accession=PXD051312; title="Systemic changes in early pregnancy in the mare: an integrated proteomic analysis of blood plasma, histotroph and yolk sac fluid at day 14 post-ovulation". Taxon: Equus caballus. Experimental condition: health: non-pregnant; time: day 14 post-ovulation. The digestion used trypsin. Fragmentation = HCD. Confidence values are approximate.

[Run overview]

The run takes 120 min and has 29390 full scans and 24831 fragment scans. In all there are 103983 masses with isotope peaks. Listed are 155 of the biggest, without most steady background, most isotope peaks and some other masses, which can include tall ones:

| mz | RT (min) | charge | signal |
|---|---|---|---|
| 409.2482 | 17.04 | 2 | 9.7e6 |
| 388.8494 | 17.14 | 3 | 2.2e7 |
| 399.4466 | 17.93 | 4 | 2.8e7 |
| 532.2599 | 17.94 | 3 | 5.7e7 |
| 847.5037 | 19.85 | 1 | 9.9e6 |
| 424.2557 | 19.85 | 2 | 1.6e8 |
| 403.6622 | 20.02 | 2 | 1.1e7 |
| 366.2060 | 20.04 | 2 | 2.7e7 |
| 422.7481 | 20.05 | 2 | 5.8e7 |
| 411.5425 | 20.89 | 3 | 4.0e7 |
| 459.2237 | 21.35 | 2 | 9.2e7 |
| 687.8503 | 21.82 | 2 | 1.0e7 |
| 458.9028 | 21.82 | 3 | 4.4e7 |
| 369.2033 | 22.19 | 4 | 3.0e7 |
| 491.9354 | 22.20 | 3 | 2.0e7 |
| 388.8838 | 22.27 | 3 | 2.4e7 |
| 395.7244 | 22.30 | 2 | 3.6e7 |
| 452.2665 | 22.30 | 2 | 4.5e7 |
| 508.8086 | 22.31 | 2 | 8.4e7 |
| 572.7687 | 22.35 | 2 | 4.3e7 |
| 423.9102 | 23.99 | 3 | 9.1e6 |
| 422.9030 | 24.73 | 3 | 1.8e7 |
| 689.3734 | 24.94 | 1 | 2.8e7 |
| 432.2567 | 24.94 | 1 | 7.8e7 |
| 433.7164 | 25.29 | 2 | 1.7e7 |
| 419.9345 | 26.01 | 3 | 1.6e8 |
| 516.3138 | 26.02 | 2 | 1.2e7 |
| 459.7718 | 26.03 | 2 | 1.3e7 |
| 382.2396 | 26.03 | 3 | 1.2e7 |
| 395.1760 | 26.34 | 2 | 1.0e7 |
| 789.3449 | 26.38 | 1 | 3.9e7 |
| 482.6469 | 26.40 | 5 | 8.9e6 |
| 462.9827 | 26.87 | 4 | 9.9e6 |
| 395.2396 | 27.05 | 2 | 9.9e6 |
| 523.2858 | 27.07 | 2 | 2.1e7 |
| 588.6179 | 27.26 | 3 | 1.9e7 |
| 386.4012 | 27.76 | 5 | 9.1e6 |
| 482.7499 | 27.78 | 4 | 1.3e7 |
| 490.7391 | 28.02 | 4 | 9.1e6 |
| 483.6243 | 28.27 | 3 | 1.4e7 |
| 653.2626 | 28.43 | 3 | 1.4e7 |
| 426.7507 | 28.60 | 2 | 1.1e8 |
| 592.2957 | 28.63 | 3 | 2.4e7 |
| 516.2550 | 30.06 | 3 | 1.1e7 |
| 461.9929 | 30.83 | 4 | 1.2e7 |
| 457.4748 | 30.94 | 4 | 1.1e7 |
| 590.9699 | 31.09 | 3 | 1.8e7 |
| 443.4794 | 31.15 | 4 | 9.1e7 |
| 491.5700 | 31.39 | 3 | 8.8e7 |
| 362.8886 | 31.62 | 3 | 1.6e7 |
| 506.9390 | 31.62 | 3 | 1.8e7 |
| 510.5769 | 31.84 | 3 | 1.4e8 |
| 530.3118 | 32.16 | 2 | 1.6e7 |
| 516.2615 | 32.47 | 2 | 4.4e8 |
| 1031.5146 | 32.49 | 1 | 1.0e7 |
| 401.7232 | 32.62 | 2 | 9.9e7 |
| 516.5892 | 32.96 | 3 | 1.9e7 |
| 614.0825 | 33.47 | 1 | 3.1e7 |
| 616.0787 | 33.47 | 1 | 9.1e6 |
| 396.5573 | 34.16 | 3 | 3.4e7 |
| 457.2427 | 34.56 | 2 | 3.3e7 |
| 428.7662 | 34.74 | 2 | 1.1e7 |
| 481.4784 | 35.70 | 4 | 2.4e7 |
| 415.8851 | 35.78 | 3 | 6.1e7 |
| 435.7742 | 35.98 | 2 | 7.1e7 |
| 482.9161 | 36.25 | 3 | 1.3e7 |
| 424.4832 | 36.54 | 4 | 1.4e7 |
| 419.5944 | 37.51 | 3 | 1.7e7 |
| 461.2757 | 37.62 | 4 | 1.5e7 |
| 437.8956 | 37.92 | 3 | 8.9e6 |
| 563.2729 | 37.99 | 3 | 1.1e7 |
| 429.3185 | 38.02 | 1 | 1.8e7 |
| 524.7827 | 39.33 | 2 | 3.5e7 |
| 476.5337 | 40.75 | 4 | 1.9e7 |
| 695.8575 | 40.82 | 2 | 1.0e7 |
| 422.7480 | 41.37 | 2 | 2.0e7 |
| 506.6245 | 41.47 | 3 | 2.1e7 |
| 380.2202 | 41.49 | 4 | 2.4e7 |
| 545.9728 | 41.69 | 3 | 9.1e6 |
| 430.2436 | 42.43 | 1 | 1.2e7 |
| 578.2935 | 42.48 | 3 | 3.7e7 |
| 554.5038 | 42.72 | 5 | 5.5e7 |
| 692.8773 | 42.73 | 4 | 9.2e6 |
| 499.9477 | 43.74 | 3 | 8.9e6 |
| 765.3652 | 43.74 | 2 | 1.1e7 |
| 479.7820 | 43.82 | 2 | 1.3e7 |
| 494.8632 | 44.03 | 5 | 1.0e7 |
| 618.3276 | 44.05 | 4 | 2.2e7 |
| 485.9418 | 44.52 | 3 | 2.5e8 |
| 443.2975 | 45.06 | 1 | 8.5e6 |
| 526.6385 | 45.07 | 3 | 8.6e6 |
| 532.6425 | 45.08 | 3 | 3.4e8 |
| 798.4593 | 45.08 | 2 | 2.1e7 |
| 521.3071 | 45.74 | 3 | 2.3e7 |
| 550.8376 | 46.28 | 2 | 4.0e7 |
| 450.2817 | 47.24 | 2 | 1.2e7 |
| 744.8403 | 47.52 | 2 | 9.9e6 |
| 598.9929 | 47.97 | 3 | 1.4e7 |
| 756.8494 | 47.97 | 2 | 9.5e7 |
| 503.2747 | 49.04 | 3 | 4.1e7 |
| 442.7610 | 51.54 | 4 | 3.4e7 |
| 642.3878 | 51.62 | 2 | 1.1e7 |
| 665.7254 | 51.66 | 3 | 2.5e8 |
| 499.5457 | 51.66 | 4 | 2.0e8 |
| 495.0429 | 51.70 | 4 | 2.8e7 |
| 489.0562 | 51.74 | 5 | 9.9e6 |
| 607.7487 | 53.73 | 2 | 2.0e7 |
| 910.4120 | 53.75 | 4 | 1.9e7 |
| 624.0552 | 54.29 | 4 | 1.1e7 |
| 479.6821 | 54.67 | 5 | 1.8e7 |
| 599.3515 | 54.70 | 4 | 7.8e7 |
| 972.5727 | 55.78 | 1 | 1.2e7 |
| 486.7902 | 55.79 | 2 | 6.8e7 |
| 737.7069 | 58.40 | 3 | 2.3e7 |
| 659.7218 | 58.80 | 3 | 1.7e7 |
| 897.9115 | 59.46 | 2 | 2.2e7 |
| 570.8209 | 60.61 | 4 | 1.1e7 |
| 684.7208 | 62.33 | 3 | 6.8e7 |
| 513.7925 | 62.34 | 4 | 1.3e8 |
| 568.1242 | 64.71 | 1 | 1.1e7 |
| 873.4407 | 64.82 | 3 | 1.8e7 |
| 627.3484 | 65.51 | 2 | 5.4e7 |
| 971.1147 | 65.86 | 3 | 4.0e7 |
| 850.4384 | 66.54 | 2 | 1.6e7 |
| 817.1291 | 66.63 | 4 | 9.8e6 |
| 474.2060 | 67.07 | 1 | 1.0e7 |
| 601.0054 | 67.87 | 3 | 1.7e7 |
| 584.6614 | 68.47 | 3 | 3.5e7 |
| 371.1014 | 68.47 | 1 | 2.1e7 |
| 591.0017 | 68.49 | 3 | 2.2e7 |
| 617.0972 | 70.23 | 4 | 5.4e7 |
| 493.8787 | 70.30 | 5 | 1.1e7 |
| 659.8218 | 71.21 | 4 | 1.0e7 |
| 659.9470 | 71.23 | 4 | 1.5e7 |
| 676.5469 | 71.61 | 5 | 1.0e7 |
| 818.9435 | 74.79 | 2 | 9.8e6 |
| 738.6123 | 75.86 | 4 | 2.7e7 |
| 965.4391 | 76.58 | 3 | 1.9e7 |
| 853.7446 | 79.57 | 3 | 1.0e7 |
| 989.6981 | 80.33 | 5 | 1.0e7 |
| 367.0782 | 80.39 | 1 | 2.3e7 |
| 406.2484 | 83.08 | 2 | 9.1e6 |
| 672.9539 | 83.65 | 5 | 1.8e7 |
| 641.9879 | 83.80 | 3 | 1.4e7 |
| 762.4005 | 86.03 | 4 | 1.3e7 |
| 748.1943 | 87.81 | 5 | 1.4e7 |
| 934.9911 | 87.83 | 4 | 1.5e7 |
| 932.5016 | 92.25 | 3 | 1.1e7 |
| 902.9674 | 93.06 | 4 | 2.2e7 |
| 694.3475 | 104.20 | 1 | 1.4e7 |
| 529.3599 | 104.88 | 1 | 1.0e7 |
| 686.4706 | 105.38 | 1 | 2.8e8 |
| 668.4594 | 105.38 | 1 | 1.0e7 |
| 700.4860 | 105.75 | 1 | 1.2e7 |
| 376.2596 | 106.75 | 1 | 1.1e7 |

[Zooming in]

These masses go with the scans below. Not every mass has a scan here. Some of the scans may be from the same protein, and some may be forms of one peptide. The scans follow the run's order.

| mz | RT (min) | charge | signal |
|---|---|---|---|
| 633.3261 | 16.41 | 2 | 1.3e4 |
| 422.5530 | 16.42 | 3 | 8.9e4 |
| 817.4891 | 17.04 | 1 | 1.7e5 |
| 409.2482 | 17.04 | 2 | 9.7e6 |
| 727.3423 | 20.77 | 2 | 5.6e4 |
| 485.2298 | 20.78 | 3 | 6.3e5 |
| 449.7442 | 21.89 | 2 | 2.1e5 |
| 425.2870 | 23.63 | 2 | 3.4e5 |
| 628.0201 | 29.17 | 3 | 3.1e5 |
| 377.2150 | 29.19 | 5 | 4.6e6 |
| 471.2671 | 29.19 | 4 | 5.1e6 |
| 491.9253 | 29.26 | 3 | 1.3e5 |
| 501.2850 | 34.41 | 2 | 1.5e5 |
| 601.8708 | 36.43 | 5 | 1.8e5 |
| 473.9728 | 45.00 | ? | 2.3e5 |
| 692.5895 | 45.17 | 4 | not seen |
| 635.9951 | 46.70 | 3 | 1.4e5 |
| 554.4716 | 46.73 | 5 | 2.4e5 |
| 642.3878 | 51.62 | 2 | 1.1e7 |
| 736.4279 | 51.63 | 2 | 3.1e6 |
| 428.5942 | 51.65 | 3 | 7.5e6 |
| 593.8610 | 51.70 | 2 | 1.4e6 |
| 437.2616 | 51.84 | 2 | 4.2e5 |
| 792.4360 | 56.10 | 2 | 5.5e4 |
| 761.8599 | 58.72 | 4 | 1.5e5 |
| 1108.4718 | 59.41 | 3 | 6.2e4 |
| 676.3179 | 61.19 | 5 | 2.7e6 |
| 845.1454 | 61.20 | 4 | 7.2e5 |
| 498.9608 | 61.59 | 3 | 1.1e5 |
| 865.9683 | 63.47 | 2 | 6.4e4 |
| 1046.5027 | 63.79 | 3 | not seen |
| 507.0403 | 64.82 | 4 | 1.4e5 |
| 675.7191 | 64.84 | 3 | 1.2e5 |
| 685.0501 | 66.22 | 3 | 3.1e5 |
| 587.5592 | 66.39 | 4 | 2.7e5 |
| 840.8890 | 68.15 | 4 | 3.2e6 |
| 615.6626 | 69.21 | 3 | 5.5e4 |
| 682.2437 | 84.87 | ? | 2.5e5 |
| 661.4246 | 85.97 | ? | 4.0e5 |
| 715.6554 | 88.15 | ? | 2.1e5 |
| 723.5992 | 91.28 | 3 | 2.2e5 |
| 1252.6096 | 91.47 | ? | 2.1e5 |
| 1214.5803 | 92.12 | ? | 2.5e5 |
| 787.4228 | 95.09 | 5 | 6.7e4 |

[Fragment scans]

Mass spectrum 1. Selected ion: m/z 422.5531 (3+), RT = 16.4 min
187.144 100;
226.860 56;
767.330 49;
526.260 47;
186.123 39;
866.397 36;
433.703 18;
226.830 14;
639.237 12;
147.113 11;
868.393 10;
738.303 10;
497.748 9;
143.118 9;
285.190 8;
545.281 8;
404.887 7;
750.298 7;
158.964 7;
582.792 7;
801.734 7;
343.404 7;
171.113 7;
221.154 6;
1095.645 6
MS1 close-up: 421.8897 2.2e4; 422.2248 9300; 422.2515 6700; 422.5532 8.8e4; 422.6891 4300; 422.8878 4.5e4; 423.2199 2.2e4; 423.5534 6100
Ranking:
#1 TLGKVGSRC[+57.0215]C[+57.0215]K (near certain, 99%)
Peak annotations:
147.113	y1
767.330	y6
866.397	y7
433.703	y7++
497.748	y8++
526.260	y9++
750.298	y6-NH3
187.144	a2
143.118	int. LG-CO
171.113	int. LG
186.123	int. GK
285.190	int. GKV

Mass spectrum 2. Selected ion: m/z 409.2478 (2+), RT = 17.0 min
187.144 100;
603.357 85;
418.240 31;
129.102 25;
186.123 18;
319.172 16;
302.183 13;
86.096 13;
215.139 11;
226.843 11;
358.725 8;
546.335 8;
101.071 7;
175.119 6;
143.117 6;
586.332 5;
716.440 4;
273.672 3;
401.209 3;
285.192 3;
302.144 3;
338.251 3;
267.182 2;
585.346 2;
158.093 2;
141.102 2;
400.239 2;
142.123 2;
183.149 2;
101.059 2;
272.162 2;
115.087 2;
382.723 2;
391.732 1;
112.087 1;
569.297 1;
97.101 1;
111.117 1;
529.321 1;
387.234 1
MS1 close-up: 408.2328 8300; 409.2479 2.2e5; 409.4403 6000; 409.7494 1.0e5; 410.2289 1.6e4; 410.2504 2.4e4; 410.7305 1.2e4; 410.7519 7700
Against scan 1, the neutral mass is about 448.16 Da lighter. Moved by the same mass, divided by the ion's charge: that scan's y6 to 319.172 (y3 here), y7 to 418.240 (y4 here), y8++ to 273.672 (y5++ here), y9++ to 302.183 (y6++ here).
Ranking:
#1 TLGKVGSR (near certain, 99%)
Peak annotations:
175.119	y1
319.172	y3
418.240	y4
546.335	y5
273.672	y5++
603.357	y6
302.183	y6++
716.440	y7
358.725	y7++
215.139	b2
272.162	b3
158.093	y1-NH3
302.144	y3-NH3
585.346	y6-H2O
586.332	y6-NH3
187.144	a2
400.239	prec-H2O++
186.123	int. GK
285.192	int. GKV
86.096	L/I immonium
112.087	R-NH3 immonium

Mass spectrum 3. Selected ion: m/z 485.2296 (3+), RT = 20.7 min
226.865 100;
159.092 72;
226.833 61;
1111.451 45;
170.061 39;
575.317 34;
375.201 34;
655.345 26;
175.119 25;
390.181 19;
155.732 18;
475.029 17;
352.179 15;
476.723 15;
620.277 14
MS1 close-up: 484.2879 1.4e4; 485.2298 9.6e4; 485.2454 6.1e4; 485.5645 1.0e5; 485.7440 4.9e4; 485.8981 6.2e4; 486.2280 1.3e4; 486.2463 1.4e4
Ranking:
#1 ITKC[+57.0215]C[+57.0215]TDSLAER (very likely, 90%)
Peak annotations:
175.119	y1
375.201	y3
575.317	y5
1111.451	y9
620.277	y10++
390.181	int. TKC[+57.0215]

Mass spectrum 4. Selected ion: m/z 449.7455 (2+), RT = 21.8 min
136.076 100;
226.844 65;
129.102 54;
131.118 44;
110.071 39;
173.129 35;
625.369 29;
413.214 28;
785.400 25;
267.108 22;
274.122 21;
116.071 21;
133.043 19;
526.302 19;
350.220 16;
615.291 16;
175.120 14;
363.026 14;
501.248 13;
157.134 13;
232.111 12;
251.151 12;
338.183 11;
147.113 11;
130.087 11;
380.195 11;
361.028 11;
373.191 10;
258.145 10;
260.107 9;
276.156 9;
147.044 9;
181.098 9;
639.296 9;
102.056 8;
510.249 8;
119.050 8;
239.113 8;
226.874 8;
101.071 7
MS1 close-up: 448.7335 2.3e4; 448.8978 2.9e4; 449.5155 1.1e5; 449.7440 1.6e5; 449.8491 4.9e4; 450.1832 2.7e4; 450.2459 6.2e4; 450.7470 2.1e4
Ranking:
#1 LC[+57.0215]VLHEK (near certain, 98%)
Peak annotations:
147.113	y1
276.156	y2
413.214	y3
526.302	y4
625.369	y5
785.400	y6
274.122	b2
373.191	b3
129.102	y1-H2O
130.087	y1-NH3
258.145	y2-H2O
350.220	int. VLH
380.195	int. LHE
510.249	int. C[+57.0215]VLH
102.056	E immonium
110.071	H immonium
133.043	C(cam) immonium

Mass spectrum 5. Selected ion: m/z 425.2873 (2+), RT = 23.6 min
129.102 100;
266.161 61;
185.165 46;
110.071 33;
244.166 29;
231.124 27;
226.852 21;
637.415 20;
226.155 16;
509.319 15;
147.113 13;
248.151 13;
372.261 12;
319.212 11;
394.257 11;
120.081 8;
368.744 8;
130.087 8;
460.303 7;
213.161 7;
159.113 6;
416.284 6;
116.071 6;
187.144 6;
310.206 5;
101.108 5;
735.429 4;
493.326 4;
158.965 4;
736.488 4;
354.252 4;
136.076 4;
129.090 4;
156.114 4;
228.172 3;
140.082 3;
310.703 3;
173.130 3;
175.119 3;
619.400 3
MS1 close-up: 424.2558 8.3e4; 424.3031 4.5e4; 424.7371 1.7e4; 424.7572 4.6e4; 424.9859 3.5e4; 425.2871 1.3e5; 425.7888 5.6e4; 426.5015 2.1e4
Ranking:
#1 LVKHKPK (near certain, 99%)
Peak annotations:
147.113	y1
244.166	y2
372.261	y3
509.319	y4
637.415	y5
319.212	y5++
736.488	y6
368.744	y6++
213.161	b2
129.102	y1-H2O
130.087	y1-NH3
226.155	y2-H2O
354.252	y3-H2O
460.303	b4-H2O
185.165	a2
416.284	prec-H2O++
228.172	int. VK
266.161	int. KH
394.257	int. KHK
493.326	int. VKHK
101.108	K immonium
110.071	H immonium

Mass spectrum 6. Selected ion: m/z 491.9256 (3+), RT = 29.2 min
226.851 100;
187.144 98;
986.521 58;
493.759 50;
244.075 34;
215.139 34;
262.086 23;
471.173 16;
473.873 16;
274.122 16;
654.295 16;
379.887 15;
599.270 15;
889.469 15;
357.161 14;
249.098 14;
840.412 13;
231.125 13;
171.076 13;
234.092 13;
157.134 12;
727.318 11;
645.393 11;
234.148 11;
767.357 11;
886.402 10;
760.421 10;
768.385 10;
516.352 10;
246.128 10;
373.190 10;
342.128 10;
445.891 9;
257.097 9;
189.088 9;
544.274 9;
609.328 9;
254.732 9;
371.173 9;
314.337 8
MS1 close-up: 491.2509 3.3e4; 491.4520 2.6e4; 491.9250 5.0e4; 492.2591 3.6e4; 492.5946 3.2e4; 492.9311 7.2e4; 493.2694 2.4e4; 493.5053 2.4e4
Ranking:
#1 IC[+57.0215]TLPEDEKQIK (near certain, 99%)
Peak annotations:
516.352	y4
645.393	y5
760.421	y6
889.469	y7
986.521	y8
493.759	y8++
274.122	b2
357.161	b3-H2O
599.270	b10-NH3++
246.128	a2
342.128	int. PED
471.173	int. PEDE

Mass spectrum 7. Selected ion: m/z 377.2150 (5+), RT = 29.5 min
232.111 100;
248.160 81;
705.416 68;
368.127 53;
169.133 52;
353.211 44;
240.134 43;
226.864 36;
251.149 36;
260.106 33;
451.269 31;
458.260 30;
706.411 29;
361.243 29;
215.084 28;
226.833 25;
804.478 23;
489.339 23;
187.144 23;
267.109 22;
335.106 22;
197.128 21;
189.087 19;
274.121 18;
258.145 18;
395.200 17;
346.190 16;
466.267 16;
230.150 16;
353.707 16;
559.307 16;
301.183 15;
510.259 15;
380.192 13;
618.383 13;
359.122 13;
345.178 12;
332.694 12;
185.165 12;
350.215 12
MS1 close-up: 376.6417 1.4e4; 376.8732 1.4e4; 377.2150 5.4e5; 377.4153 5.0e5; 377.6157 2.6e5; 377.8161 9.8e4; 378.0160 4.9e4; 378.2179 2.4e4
Ranking:
#1 LC[+57.0215]VLHEKTPVSEKITK (near certain, 99%)
Peak annotations:
248.160	y2
361.243	y3
489.339	y4
618.383	y5
705.416	y6
353.211	y6++
804.478	y7
451.269	y8++
301.183	y8+++
466.267	y12+++
274.121	b2
230.150	y2-H2O
345.178	int. SEK
350.215	int. VLH
380.192	int. LHE
458.260	int. SEKI

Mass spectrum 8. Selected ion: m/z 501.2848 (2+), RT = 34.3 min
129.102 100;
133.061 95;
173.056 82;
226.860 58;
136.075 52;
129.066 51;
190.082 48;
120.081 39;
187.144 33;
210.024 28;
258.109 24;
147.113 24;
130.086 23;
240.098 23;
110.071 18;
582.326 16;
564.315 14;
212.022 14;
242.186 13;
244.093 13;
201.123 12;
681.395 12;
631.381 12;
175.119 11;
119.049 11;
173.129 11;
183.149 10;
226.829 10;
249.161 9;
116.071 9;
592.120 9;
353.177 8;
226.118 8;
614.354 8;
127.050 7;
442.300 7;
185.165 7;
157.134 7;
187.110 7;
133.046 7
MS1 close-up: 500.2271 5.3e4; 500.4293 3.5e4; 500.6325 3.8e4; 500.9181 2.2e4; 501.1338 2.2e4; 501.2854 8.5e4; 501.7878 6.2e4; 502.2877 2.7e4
Ranking:
#1 EQLKTVLGN (near certain, 99%)
Peak annotations:
133.061	y1
190.082	y2
631.381	y6
258.109	b2
173.056	y2-NH3
614.354	y6-NH3
240.098	b2-H2O
353.177	b3-H2O
582.326	b5-H2O
681.395	b6-H2O
442.300	int. LKTV

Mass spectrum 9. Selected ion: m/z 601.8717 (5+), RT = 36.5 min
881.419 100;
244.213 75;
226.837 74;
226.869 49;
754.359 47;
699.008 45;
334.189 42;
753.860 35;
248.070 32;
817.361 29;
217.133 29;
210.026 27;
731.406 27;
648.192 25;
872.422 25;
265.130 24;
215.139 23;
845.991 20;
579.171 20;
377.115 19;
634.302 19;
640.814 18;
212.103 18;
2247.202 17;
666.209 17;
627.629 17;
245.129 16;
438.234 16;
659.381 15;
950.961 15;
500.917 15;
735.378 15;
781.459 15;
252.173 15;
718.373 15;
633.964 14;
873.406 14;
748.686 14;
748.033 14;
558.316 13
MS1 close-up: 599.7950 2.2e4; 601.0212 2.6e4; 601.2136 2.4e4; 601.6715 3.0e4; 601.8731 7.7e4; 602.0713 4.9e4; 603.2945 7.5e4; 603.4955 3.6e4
Ranking:
#1 SC[+57.0215]ESDSPFPVHPGTPEC[+57.0215]C[+57.0215]TKEGLERK selected as M+1 (very likely, 90%)
Peak annotations:
731.406	y6
640.814	y10++
753.860	y12++
881.419	y15++
699.008	y18+++
748.033	y19+++
248.070	b2
377.115	b3
579.171	b5
666.209	b6
872.422	y15-H2O++
648.192	b6-H2O
334.189	int. PVH
754.359	y12++ 13C

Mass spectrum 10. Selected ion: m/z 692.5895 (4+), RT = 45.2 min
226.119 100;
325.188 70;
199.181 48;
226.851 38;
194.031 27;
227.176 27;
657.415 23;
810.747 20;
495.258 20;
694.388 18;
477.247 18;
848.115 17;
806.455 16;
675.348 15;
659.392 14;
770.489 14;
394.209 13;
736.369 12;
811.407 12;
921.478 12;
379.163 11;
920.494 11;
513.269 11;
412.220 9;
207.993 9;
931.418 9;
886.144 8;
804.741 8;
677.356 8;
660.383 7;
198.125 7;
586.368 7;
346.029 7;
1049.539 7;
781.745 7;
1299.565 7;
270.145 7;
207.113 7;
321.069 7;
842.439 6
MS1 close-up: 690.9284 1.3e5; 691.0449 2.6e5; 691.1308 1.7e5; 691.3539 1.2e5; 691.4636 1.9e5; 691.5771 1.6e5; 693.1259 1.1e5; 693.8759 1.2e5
Ranking:
#1 C[+57.0215]C[+57.0215]KLPESERLPC[+57.0215]SENHLALALNR (toss-up, 60%)
Peak annotations:
586.368	y5
657.415	y6
770.489	y7
321.069	b2

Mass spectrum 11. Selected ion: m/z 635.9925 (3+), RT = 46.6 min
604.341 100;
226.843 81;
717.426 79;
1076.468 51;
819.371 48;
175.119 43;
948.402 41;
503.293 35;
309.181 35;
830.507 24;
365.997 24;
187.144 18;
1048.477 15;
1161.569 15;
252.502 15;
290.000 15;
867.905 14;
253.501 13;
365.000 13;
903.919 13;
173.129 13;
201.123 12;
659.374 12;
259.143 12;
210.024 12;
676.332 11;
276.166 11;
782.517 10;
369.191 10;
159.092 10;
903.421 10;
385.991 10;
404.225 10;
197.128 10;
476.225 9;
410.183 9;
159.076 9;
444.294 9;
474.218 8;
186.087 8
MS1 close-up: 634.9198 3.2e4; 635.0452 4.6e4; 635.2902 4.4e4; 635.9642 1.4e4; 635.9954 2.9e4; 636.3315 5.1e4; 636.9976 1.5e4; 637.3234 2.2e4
Ranking:
#1 MSTREVDEQLLTVQTR (near certain, 99%)
Peak annotations:
175.119	y1
276.166	y2
404.225	y3
503.293	y4
604.341	y5
717.426	y6
830.507	y7
476.225	b4
819.371	b7
410.183	b7++
948.402	b8
1076.468	b9
259.143	y2-NH3
1048.477	a9
173.129	int. TV-CO
201.123	int. TV

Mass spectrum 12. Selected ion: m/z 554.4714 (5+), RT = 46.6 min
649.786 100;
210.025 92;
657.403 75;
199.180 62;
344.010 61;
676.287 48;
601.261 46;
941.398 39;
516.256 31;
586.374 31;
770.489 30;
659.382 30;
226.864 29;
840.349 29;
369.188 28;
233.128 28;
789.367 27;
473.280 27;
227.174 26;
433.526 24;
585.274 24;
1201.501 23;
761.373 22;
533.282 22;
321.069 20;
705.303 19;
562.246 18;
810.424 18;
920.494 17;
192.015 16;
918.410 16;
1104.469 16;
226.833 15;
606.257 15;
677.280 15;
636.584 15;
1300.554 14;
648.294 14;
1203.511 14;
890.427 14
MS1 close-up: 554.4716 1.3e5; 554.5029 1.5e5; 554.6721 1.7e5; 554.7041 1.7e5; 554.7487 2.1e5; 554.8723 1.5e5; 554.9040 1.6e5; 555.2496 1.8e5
Ranking:
#1 C[+57.0215]C[+57.0215]KLPESERLPC[+57.0215]SEN[+0.9840]HLALALNR (likely, 70%)
#2 C[+57.0215]C[+57.0215]KLPESERLPC[+57.0215]SENHLALALNR selected as M+1 (long shot, 5%)
Deamidation and a 13C precursor both add about 1 Da.
Peak annotations under the best match:
473.280	y4
586.374	y5
657.403	y6
770.489	y7
321.069	b2
562.246	b4

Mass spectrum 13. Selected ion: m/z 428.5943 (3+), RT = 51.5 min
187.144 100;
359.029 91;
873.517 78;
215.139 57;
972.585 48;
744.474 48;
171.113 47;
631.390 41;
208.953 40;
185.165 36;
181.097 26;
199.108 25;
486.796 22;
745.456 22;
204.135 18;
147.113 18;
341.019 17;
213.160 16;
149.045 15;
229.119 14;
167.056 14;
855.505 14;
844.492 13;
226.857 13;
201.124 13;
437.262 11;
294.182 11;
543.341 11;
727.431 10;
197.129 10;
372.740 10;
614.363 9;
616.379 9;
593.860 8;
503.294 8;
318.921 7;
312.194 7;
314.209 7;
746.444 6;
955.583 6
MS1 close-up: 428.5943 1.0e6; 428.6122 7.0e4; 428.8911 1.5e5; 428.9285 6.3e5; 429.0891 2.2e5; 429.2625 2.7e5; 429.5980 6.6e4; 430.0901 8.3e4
Ranking:
#1 PTLVEIGRTLGK (near certain, 99%)
Peak annotations:
147.113	y1
204.135	y2
631.390	y6
744.474	y7
372.740	y7++
873.517	y8
437.262	y8++
972.585	y9
486.796	y9++
543.341	y10++
593.860	y11++
199.108	b2
312.194	b3
201.124	y4-NH3++
614.363	y6-NH3
855.505	y8-H2O
181.097	b2-H2O
294.182	b3-H2O
171.113	a2
185.165	int. LV-CO
187.144	int. TL-CO
197.129	int. TL-H2O
213.160	int. LV
215.139	int. TL
229.119	int. VE
314.209	int. TLV

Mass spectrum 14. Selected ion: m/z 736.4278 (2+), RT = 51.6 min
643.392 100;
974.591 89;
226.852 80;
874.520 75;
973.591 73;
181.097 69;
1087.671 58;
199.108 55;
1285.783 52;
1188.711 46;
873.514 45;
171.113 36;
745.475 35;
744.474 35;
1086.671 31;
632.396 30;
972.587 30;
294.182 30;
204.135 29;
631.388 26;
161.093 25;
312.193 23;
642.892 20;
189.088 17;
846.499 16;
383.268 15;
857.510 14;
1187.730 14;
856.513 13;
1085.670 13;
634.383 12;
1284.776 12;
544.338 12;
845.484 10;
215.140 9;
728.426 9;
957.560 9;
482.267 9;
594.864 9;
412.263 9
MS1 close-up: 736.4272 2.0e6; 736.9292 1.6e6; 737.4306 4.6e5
Relative to scan 13, the neutral mass is about 188.08 Da heavier. The two peak together, so the shorter may have broken off the longer in the ion source. Recurring here: that scan's y2, y6, y7, y8 and y9.
Ranking:
#1 STPTLVEIGRTLGK (near certain, 99%)
Peak annotations:
204.135	y2
631.388	y6
744.474	y7
873.514	y8
972.587	y9
1085.670	y10
189.088	b2
482.267	b5-H2O
161.093	a2

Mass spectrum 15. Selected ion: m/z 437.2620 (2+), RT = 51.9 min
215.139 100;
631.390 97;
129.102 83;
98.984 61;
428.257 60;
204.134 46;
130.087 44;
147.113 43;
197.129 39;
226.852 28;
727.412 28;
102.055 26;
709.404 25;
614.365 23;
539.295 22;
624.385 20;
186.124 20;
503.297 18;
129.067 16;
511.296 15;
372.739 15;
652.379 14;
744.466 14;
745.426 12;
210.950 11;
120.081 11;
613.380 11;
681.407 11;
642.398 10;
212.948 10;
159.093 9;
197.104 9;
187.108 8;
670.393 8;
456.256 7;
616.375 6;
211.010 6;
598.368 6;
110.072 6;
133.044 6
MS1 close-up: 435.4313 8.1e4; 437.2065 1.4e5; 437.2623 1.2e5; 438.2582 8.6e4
Against scan 13, the neutral mass is about 410.25 Da lighter. Shared peaks include that scan's y1, y2, y6, y7 and y7++.
Ranking:
#1 EIGRTLGK (near certain, 99%)
Peak annotations:
147.113	y1
204.134	y2
631.390	y6
744.466	y7
372.739	y7++
456.256	b4
670.393	b6
727.412	b7
129.102	y1-H2O
130.087	y1-NH3
186.124	y2-H2O
187.108	y2-NH3
613.380	y6-H2O
614.365	y6-NH3
539.295	b5-H2O
652.379	b6-H2O
709.404	b7-H2O
102.055	a1
215.139	a2
642.398	a6
428.257	prec-H2O++

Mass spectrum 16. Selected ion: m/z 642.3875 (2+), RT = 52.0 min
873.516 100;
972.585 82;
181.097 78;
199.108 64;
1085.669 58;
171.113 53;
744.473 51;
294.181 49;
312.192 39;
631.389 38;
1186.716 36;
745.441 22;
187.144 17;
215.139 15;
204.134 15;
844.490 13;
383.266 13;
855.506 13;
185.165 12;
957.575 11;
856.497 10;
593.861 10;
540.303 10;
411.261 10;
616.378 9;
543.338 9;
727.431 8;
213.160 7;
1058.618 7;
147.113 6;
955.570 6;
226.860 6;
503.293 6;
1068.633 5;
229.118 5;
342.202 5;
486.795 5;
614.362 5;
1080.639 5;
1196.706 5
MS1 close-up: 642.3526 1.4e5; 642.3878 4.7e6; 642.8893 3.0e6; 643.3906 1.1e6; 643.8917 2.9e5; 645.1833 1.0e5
The same neutral mass as scan 13, in a different charge state. The peaks in common include scan 13's y2, y6, y7, y8, y9, y9++, y10++ and y11++.
Ranking:
#1 PTLVEIGRTLGK (near certain, 99%)
Peak annotations:
147.113	y1
204.134	y2
631.389	y6
744.473	y7
873.516	y8
972.585	y9
486.795	y9++
1085.669	y10
543.338	y10++
1186.716	y11
593.861	y11++
199.108	b2
312.192	b3
411.261	b4
540.303	b5
1080.639	b10
614.362	y6-NH3
855.506	y8-H2O
856.497	y8-NH3
1068.633	y10-NH3
181.097	b2-H2O
294.181	b3-H2O
171.113	a2
383.266	a4
185.165	int. LV-CO
187.144	int. TL-CO
213.160	int. LV
215.139	int. TL
229.118	int. VE
342.202	int. LVE

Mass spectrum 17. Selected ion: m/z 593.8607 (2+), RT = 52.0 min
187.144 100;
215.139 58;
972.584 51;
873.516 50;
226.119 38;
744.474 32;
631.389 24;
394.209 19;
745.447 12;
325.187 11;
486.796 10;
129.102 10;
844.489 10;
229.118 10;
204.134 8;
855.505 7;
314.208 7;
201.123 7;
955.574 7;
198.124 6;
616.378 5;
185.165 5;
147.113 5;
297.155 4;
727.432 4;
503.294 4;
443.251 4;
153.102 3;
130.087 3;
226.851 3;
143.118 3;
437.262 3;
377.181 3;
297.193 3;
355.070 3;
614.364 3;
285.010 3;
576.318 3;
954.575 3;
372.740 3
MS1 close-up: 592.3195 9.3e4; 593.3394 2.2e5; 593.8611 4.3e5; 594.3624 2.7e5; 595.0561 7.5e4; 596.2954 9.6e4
Against scan 16, this peptide measures about 97.05 Da lighter. Shared peaks include scan 16's y1, y2, y6, y7, y8, y9 and y9++. Shifted by that mass: scan 16's b3 to 215.139 (b2 here), b4 to 314.208 (b3 here), b5 to 443.251 (b4 here).
Ranking:
#1 TLVEIGRTLGK (near certain, 99%)
Peak annotations:
147.113	y1
204.134	y2
631.389	y6
744.474	y7
372.740	y7++
873.516	y8
437.262	y8++
972.584	y9
486.796	y9++
215.139	b2
314.208	b3
443.251	b4
129.102	y1-H2O
130.087	y1-NH3
614.364	y6-NH3
855.505	y8-H2O
954.575	y9-H2O
187.144	a2
201.123	int. VE-CO
229.118	int. VE

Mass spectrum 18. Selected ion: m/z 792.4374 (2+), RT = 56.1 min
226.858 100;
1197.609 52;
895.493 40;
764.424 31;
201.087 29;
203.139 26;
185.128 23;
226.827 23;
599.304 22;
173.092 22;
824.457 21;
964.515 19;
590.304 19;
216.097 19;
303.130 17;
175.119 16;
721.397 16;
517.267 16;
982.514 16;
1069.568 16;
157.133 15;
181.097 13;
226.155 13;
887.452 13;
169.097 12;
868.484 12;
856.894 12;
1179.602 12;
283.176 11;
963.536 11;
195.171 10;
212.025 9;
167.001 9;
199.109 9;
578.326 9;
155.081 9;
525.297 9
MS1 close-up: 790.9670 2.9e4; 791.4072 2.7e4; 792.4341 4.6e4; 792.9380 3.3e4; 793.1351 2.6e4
Ranking:
#1 AEEGPKLVASSQLALA (very likely, 90%)
Peak annotations:
203.139	y2
201.087	b2
824.457	b8
895.493	b9
982.514	b10
1069.568	b11
1197.609	b12
599.304	b12++
185.128	y2-H2O
964.515	b10-H2O
1179.602	b12-H2O
590.304	b12-H2O++
173.092	a2
155.081	int. GP
216.097	int. SQ
226.155	int. PK
283.176	int. GPK
303.130	int. SSQ

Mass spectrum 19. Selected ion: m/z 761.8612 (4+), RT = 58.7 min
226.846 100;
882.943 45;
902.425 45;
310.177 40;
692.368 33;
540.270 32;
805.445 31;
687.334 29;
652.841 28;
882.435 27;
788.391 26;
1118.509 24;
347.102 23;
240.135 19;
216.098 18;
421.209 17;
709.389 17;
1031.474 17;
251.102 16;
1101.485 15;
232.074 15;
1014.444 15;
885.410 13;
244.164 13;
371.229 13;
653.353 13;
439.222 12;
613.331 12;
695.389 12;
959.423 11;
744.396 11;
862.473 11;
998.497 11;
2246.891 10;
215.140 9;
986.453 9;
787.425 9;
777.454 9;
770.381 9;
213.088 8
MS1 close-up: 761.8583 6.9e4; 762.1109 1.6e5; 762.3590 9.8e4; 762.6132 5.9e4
Ranking:
#1 KELSSFIGKGQELC[+57.0215]ADYSENTFTEYK (near certain, 99%)
Peak annotations:
310.177	y2
439.222	y3
540.270	y4
687.334	y5
788.391	y6
902.425	y7
1031.474	y8
1118.509	y9
371.229	b3
692.368	b6
805.445	b7
862.473	b8
652.841	b12++
709.389	b13++
882.435	b16++
421.209	y3-H2O
770.381	y6-H2O
885.410	y7-NH3
1014.444	y8-NH3
1101.485	y9-NH3
240.135	b2-H2O
787.425	b7-H2O
998.497	b18-H2O++
777.454	a7
216.098	int. NT
232.074	int. C[+57.0215]A
251.102	int. YS
347.102	int. C[+57.0215]AD
882.943	b16++ 13C

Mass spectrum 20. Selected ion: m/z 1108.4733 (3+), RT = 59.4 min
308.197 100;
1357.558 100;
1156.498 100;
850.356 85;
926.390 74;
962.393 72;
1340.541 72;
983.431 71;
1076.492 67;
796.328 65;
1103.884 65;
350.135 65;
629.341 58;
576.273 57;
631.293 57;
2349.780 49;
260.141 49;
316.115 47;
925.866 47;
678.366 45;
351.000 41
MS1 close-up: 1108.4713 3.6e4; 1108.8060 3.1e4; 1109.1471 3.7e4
Ranking:
#1 SDFASKC[+57.0215]C[+57.0215]SINSPPLYC[+57.0215]DSEIDAEMKNSP selected as M+1 (toss-up, 60%)
Peak annotations:
576.273	y5
983.431	y17++
350.135	b3
796.328	b7
1156.498	b10
1357.558	b12
926.390	y16-NH3++
1340.541	b12-NH3
260.141	int. MK
308.197	int. PPL
316.115	int. DAE
631.293	int. PPLYC[+57.0215]

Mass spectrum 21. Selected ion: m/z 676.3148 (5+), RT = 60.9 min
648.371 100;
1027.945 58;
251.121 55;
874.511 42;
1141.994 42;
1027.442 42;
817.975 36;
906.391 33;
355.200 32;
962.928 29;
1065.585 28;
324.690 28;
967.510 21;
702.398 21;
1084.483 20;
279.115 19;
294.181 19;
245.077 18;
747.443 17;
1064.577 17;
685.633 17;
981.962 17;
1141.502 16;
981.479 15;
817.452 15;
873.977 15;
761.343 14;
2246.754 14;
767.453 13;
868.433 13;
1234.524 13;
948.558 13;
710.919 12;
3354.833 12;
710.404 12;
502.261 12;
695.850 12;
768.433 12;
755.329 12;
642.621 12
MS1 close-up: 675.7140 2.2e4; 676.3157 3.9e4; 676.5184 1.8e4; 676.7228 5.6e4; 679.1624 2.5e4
Ranking:
#1 C[+57.0215]C[+57.0215]TDSLAERRPC[+57.0215]FSALELDEGYVPKEFK (very likely, 90%)
Peak annotations:
294.181	y2
648.371	y5
324.690	y5++
747.443	y6
967.510	y8
906.391	b15++
962.928	b16++
1027.442	b17++
1141.502	b19++
761.343	b19+++
1234.524	b21++
355.200	int. PKE
1027.945	b17++ 13C
1141.994	b19++ 13C

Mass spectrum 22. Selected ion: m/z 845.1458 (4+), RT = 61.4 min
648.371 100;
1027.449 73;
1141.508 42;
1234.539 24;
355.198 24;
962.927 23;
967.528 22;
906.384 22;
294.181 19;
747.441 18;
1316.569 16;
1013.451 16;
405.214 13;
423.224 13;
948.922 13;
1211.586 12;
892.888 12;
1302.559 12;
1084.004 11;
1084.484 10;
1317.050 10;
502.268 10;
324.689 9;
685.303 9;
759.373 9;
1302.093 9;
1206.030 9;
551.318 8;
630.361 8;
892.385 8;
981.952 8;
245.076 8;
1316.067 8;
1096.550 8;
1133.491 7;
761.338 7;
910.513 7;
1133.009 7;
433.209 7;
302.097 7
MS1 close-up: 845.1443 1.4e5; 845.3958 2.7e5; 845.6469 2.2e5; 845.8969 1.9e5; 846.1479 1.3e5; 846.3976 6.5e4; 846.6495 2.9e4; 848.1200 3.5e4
Same neutral mass as scan 21, at another charge. The peaks in common include scan 21's b19++, b19+++, b21++, y2, y5, y5++, y6 and y8.
Ranking:
#1 C[+57.0215]C[+57.0215]TDSLAERRPC[+57.0215]FSALELDEGYVPKEFK (very likely, 90%)
Peak annotations:
294.181	y2
423.224	y3
551.318	y4
648.371	y5
324.689	y5++
747.441	y6
910.513	y7
967.528	y8
1211.586	y10
906.384	b15++
962.927	b16++
1027.449	b17++
685.303	b17+++
1141.508	b19++
761.338	b19+++
1206.030	b20++
1234.539	b21++
1316.067	b22++
405.214	y3-H2O
630.361	y5-H2O
245.076	int. DE
302.097	int. DEG
355.198	int. PKE
502.268	int. PKEF
1316.569	b22++ 13C

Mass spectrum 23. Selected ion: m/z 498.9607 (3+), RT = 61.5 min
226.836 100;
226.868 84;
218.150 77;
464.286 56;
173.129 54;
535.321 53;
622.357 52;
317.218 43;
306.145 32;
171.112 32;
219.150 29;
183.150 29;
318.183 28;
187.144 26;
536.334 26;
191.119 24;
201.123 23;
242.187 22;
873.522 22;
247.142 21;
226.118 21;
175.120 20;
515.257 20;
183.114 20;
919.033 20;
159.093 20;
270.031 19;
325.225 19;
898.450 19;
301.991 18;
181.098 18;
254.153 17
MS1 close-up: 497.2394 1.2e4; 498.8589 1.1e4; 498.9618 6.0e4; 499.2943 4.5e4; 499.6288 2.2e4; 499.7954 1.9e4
Ranking:
#1 LKTVLGNFSAFVAK (very likely, 90%)
Peak annotations:
218.150	y2
317.218	y3
464.286	y4
535.321	y5
622.357	y6
242.187	b2
873.522	b8
201.123	y2-NH3
325.225	b3-H2O
306.145	int. FSA
318.183	int. AFV

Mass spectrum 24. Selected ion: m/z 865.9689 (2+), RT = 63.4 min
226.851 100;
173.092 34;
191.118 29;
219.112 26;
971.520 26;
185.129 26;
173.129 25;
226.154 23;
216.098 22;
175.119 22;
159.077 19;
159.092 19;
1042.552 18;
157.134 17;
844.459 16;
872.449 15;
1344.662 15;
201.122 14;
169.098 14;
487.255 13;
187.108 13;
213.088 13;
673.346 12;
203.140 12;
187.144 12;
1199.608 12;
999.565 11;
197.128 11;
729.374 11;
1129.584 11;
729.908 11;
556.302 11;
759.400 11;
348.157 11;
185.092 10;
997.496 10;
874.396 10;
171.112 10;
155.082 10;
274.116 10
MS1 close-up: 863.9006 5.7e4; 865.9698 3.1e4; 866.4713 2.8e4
Compared with scan 18, this peptide measures about 147.06 Da heavier. Shared peaks include that scan's y2. Shifted by that mass: that scan's b2 to 348.157 (b3 here), b8 to 971.520 (b9 here), b9 to 1042.552 (b10 here), b10 to 1129.584 (b11 here), b12 to 1344.662 (b13 here).
Ranking:
#1 FAEEGPKLVASSQLALA (near certain, 99%)
Peak annotations:
203.140	y2
219.112	b2
348.157	b3
872.449	b8
971.520	b9
1042.552	b10
1129.584	b11
1344.662	b13
729.374	b14++
185.129	y2-H2O
1199.608	b12-NH3
191.118	a2
844.459	a8

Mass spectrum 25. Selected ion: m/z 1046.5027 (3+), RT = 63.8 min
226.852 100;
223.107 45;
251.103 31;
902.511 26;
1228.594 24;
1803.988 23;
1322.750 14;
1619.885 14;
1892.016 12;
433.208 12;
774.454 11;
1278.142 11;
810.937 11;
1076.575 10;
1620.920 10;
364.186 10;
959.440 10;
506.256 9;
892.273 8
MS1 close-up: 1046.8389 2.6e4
Ranking:
#1 SYLSMVGSC[+57.0215]C[+57.0215]TSPSPTVC[+57.0215]FLKERLQTK selected as M+1 (very likely, 90%)
Peak annotations:
774.454	y6
1322.750	y10
1619.885	y13
1803.988	y15
1228.594	y21++
1278.142	y22++
251.103	b2
364.186	b3
433.208	b4-H2O
223.107	a2

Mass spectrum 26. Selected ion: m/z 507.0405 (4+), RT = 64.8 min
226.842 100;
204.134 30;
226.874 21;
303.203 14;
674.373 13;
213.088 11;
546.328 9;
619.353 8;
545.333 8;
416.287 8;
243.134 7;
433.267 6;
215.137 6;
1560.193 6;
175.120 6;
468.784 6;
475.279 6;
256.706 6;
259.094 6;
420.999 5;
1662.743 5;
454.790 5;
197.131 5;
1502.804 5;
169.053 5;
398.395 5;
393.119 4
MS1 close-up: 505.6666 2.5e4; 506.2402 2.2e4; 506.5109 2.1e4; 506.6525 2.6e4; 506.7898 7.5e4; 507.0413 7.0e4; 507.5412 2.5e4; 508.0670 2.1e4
Ranking:
#1 LRAKLPDAAATELEELVGK selected as M+1 (very likely, 90%)
Peak annotations:
204.134	y2
303.203	y3
416.287	y4
545.333	y5
674.373	y6
433.267	b8++
468.784	b9++
619.353	b12++

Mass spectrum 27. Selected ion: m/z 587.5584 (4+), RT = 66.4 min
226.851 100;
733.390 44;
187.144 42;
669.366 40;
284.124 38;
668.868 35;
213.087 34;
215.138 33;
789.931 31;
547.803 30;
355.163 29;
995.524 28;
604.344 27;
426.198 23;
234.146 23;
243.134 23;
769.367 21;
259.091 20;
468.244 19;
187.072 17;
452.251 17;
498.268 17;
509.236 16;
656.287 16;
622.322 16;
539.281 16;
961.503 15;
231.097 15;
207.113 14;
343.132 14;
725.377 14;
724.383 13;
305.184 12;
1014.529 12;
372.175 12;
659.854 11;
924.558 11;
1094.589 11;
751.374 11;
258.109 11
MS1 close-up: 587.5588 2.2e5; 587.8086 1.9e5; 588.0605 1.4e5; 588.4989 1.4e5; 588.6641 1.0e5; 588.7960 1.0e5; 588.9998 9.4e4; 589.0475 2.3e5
Ranking:
#1 LPDAAATELEELVGKRSDFASK (near certain, 99%)
Peak annotations:
234.146	y2
305.184	y3
452.251	y4
995.524	y9
498.268	y9++
1094.589	y10
547.803	y10++
604.344	y11++
668.868	y12++
733.390	y13++
789.931	y14++
468.244	b5
539.281	b6
769.367	b8
659.854	y12-H2O++
724.383	y13-H2O++
622.322	b7-H2O
751.374	b8-H2O
187.072	int. DA
213.087	int. PD
215.138	int. EL-CO
231.097	int. TE
243.134	int. EL
258.109	int. DAA
259.091	int. EE
284.124	int. PDA
355.163	int. PDAA
372.175	int. ELE
426.198	int. PDAAA
669.366	y12++ 13C

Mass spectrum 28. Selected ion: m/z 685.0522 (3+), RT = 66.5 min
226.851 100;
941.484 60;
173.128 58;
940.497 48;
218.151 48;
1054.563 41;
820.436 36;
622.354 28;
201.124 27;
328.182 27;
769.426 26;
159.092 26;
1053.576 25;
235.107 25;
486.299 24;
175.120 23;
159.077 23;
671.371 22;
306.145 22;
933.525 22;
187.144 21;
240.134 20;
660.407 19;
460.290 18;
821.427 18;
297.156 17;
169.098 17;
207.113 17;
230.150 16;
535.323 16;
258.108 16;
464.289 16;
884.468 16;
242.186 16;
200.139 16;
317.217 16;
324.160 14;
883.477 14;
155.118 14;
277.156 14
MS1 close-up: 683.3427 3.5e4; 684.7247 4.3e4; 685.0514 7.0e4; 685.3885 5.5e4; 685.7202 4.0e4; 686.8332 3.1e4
Ranking:
#1 ATKEQLKTVLGNFSAFVAK selected as M+1 (toss-up, 55%)
#2 ATKEQLKTVLGN[+0.9840]FSAFVAK (long shot, 30%)
Deamidation and a 13C precursor both add about 1 Da.
Peak annotations under the best match:
218.151	y2
317.217	y3
464.289	y4
535.323	y5
622.354	y6
769.426	y7
883.477	y8
940.497	y9
1053.576	y10
671.371	b6
200.139	y2-H2O
201.124	y2-NH3
306.145	int. FSA

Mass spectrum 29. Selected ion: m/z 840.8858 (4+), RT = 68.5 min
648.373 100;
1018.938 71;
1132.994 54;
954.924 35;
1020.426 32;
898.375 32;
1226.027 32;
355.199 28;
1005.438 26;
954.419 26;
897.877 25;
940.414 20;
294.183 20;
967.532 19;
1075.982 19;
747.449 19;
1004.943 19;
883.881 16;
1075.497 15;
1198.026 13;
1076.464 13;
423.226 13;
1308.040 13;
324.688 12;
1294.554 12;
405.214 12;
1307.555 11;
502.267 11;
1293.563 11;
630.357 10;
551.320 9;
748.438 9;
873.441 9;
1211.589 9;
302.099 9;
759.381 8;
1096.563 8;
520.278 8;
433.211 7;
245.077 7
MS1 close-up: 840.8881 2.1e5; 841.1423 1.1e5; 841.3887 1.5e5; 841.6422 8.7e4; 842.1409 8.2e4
Ranking:
#1 C[+39.9949]C[+57.0215]TDSLAERRPC[+57.0215]FSALELDEGYVPKEFK (long shot, 35%)
Peak annotations:
294.183	y2
423.226	y3
551.320	y4
648.373	y5
324.688	y5++
747.449	y6
967.532	y8
1096.563	y9
1211.589	y10
897.877	b15++
954.419	b16++
1018.938	b17++
1075.497	b18++
1132.994	b19++
1226.027	b21++
1307.555	b22++
405.214	y3-H2O
630.357	y5-H2O
245.077	int. DE
302.099	int. DEG
355.199	int. PKE
502.267	int. PKEF
898.375	b15++ 13C
954.924	b16++ 13C

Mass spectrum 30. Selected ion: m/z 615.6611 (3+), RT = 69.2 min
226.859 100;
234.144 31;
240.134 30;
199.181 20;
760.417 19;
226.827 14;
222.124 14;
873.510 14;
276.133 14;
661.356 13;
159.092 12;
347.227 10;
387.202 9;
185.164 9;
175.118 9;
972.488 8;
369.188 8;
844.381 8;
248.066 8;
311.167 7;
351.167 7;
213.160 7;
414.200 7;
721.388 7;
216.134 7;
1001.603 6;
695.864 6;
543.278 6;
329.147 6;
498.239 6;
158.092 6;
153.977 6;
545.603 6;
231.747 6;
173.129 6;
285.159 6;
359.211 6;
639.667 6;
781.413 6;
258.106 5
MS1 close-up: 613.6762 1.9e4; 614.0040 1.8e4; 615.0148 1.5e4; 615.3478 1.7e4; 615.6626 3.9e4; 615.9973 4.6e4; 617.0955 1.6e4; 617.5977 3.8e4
Ranking:
#1 [-17.0265]-QKFQEAEKLVENALSK (near certain, 99%)
Peak annotations:
234.144	y2
347.227	y3
661.356	y6
760.417	y7
873.510	y8
1001.603	y9
240.134	b2
387.202	b3
844.381	b7
972.488	b8
543.278	b9++
216.134	y2-H2O
721.388	y13-NH3++
222.124	b2-H2O
369.188	b3-H2O
498.239	b4-NH3
359.211	a3
185.164	int. LV-CO
213.160	int. LV
258.106	int. QE
276.133	int. FQ
329.147	int. QEA
414.200	int. VENA

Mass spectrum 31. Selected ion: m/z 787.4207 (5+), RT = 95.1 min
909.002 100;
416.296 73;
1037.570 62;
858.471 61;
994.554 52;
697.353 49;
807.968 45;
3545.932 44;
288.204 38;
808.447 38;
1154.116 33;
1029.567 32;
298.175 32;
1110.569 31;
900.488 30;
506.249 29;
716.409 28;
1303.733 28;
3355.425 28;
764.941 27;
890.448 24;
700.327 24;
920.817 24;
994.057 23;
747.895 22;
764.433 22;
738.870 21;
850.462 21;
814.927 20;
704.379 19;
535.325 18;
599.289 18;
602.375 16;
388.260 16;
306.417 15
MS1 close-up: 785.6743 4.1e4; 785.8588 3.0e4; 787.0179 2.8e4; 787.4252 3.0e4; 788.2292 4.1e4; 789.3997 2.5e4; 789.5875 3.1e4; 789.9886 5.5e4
Ranking:
#1 LTTPTYGDLNHLVSLTMSGITTSLRFPGQLNADLRK selected as M+2 (likely, 75%)
#2 LTTPTYGDLN[+0.9840]HLVSLTMSGITTSLRFPGQLNADLRK selected as M+1 (long shot, 15%)
Deamidation and a 13C precursor both add about 1 Da.
Peak annotations under the best match:
416.296	y3
716.409	y6
764.433	y13++
807.968	y14++
858.471	y15++
909.002	y16++
994.057	y18++
1037.570	y19++
1110.569	b31+++
900.488	y16-NH3++
298.175	b3-H2O
704.379	b13-H2O++
747.895	b14-H2O++
764.941	y13++ 13C
994.554	y18++ 13C

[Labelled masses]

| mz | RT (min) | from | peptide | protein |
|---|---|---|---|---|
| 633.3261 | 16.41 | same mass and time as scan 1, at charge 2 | TLGKVGSRC[+57.0215]C[+57.0215]K | ALB |
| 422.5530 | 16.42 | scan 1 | TLGKVGSRC[+57.0215]C[+57.0215]K | ALB |
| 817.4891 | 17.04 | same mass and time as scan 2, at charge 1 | TLGKVGSR | ALB |
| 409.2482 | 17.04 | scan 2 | TLGKVGSR | ALB |
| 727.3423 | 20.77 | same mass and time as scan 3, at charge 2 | ITKC[+57.0215]C[+57.0215]TDSLAER | ALB |
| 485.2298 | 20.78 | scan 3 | ITKC[+57.0215]C[+57.0215]TDSLAER | ALB |
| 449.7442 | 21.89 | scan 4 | LC[+57.0215]VLHEK | ALB |
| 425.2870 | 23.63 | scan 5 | LVKHKPK | ALB |
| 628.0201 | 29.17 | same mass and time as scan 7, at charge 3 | LC[+57.0215]VLHEKTPVSEKITK | ALB |
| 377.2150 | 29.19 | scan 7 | LC[+57.0215]VLHEKTPVSEKITK | ALB |
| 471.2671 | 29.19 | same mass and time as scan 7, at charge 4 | LC[+57.0215]VLHEKTPVSEKITK | ALB |
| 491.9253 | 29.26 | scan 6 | IC[+57.0215]TLPEDEKQIK | ALB |
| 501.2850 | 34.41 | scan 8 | EQLKTVLGN | ALB |
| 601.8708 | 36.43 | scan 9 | SC[+57.0215]ESDSPFPVHPGTPEC[+57.0215]C[+57.0215]TKEGLERK selected as M+1 | Vitamin D-binding protein (F6T0P6) |
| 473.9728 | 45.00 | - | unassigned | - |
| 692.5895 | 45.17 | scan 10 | C[+57.0215]C[+57.0215]KLPESERLPC[+57.0215]SENHLALALNR (uncertain) | ALB, if the peptide is right |
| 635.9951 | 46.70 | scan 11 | MSTREVDEQLLTVQTR | TUBB1 |
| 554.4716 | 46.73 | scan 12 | C[+57.0215]C[+57.0215]KLPESERLPC[+57.0215]SEN[+0.9840]HLALALNR (uncertain) | ALB, if the peptide is right |
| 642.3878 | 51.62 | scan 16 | PTLVEIGRTLGK | ALB |
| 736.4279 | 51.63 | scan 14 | STPTLVEIGRTLGK | ALB |
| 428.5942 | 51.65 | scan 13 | PTLVEIGRTLGK | ALB |
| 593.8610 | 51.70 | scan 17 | TLVEIGRTLGK | ALB |
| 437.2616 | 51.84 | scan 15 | EIGRTLGK | ALB |
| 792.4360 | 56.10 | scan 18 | AEEGPKLVASSQLALA | ALB |
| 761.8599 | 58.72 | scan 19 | KELSSFIGKGQELC[+57.0215]ADYSENTFTEYK | Vitamin D-binding protein (F6T0P6) |
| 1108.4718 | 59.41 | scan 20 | SDFASKC[+57.0215]C[+57.0215]SINSPPLYC[+57.0215]DSEIDAEMKNSP selected as M+1 (uncertain) | Vitamin D-binding protein (F6T0P6), if the peptide is right |
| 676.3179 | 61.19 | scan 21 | C[+57.0215]C[+57.0215]TDSLAERRPC[+57.0215]FSALELDEGYVPKEFK | ALB |
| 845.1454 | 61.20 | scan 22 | C[+57.0215]C[+57.0215]TDSLAERRPC[+57.0215]FSALELDEGYVPKEFK | ALB |
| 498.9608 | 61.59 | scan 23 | LKTVLGNFSAFVAK | ALB |
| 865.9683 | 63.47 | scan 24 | FAEEGPKLVASSQLALA | ALB |
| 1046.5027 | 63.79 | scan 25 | SYLSMVGSC[+57.0215]C[+57.0215]TSPSPTVC[+57.0215]FLKERLQTK selected as M+1 | Vitamin D-binding protein (F6T0P6) |
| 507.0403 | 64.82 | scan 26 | LRAKLPDAAATELEELVGK selected as M+1 | Vitamin D-binding protein (F6T0P6) |
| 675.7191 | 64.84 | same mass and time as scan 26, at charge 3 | LRAKLPDAAATELEELVGK selected as M+1 | Vitamin D-binding protein (F6T0P6) |
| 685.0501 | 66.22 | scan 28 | ATKEQLKTVLGNFSAFVAK selected as M+1 (uncertain) | ALB |
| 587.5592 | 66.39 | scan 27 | LPDAAATELEELVGKRSDFASK | Vitamin D-binding protein (F6T0P6) |
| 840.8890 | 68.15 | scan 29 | C[+39.9949]C[+57.0215]TDSLAERRPC[+57.0215]FSALELDEGYVPKEFK (only a guess) | ALB, if the peptide is right |
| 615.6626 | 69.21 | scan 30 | [-17.0265]-QKFQEAEKLVENALSK | BPIFA2 |
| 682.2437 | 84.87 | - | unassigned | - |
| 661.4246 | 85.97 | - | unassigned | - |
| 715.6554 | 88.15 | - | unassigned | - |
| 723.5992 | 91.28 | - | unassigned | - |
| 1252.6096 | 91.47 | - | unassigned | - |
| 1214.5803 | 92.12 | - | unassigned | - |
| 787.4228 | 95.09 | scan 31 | LTTPTYGDLNHLVSLTMSGITTSLRFPGQLNADLRK selected as M+2 (uncertain) | TUBB1 |

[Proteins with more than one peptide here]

- Scans 1, 2, 3, 4, 5, 6, 7, 8, 13, 14, 15, 16, 17, 18, 21, 22, 23, 24 and 28: 17 peptides of Albumin (ALB, P35747). These scans cover residues 442-462, 483-526, 536-547, 555-580 and 591-607 of its 607 residues. Scans 10, 12 and 29 may belong here too.
- Scans 9, 19, 25, 26 and 27: 5 peptides of Vitamin D-binding protein (GC, F6T0P6). These scans cover residues 109-134, 195-221, 408-433 and 440-465 of its 488 residues. Scan 20 may belong here too.
- Scans 11 and 31: 2 peptides of Tubulin beta chain (TUBB1, F6Q666). These scans cover residues 217-252 and 321-336 of its 451 residues.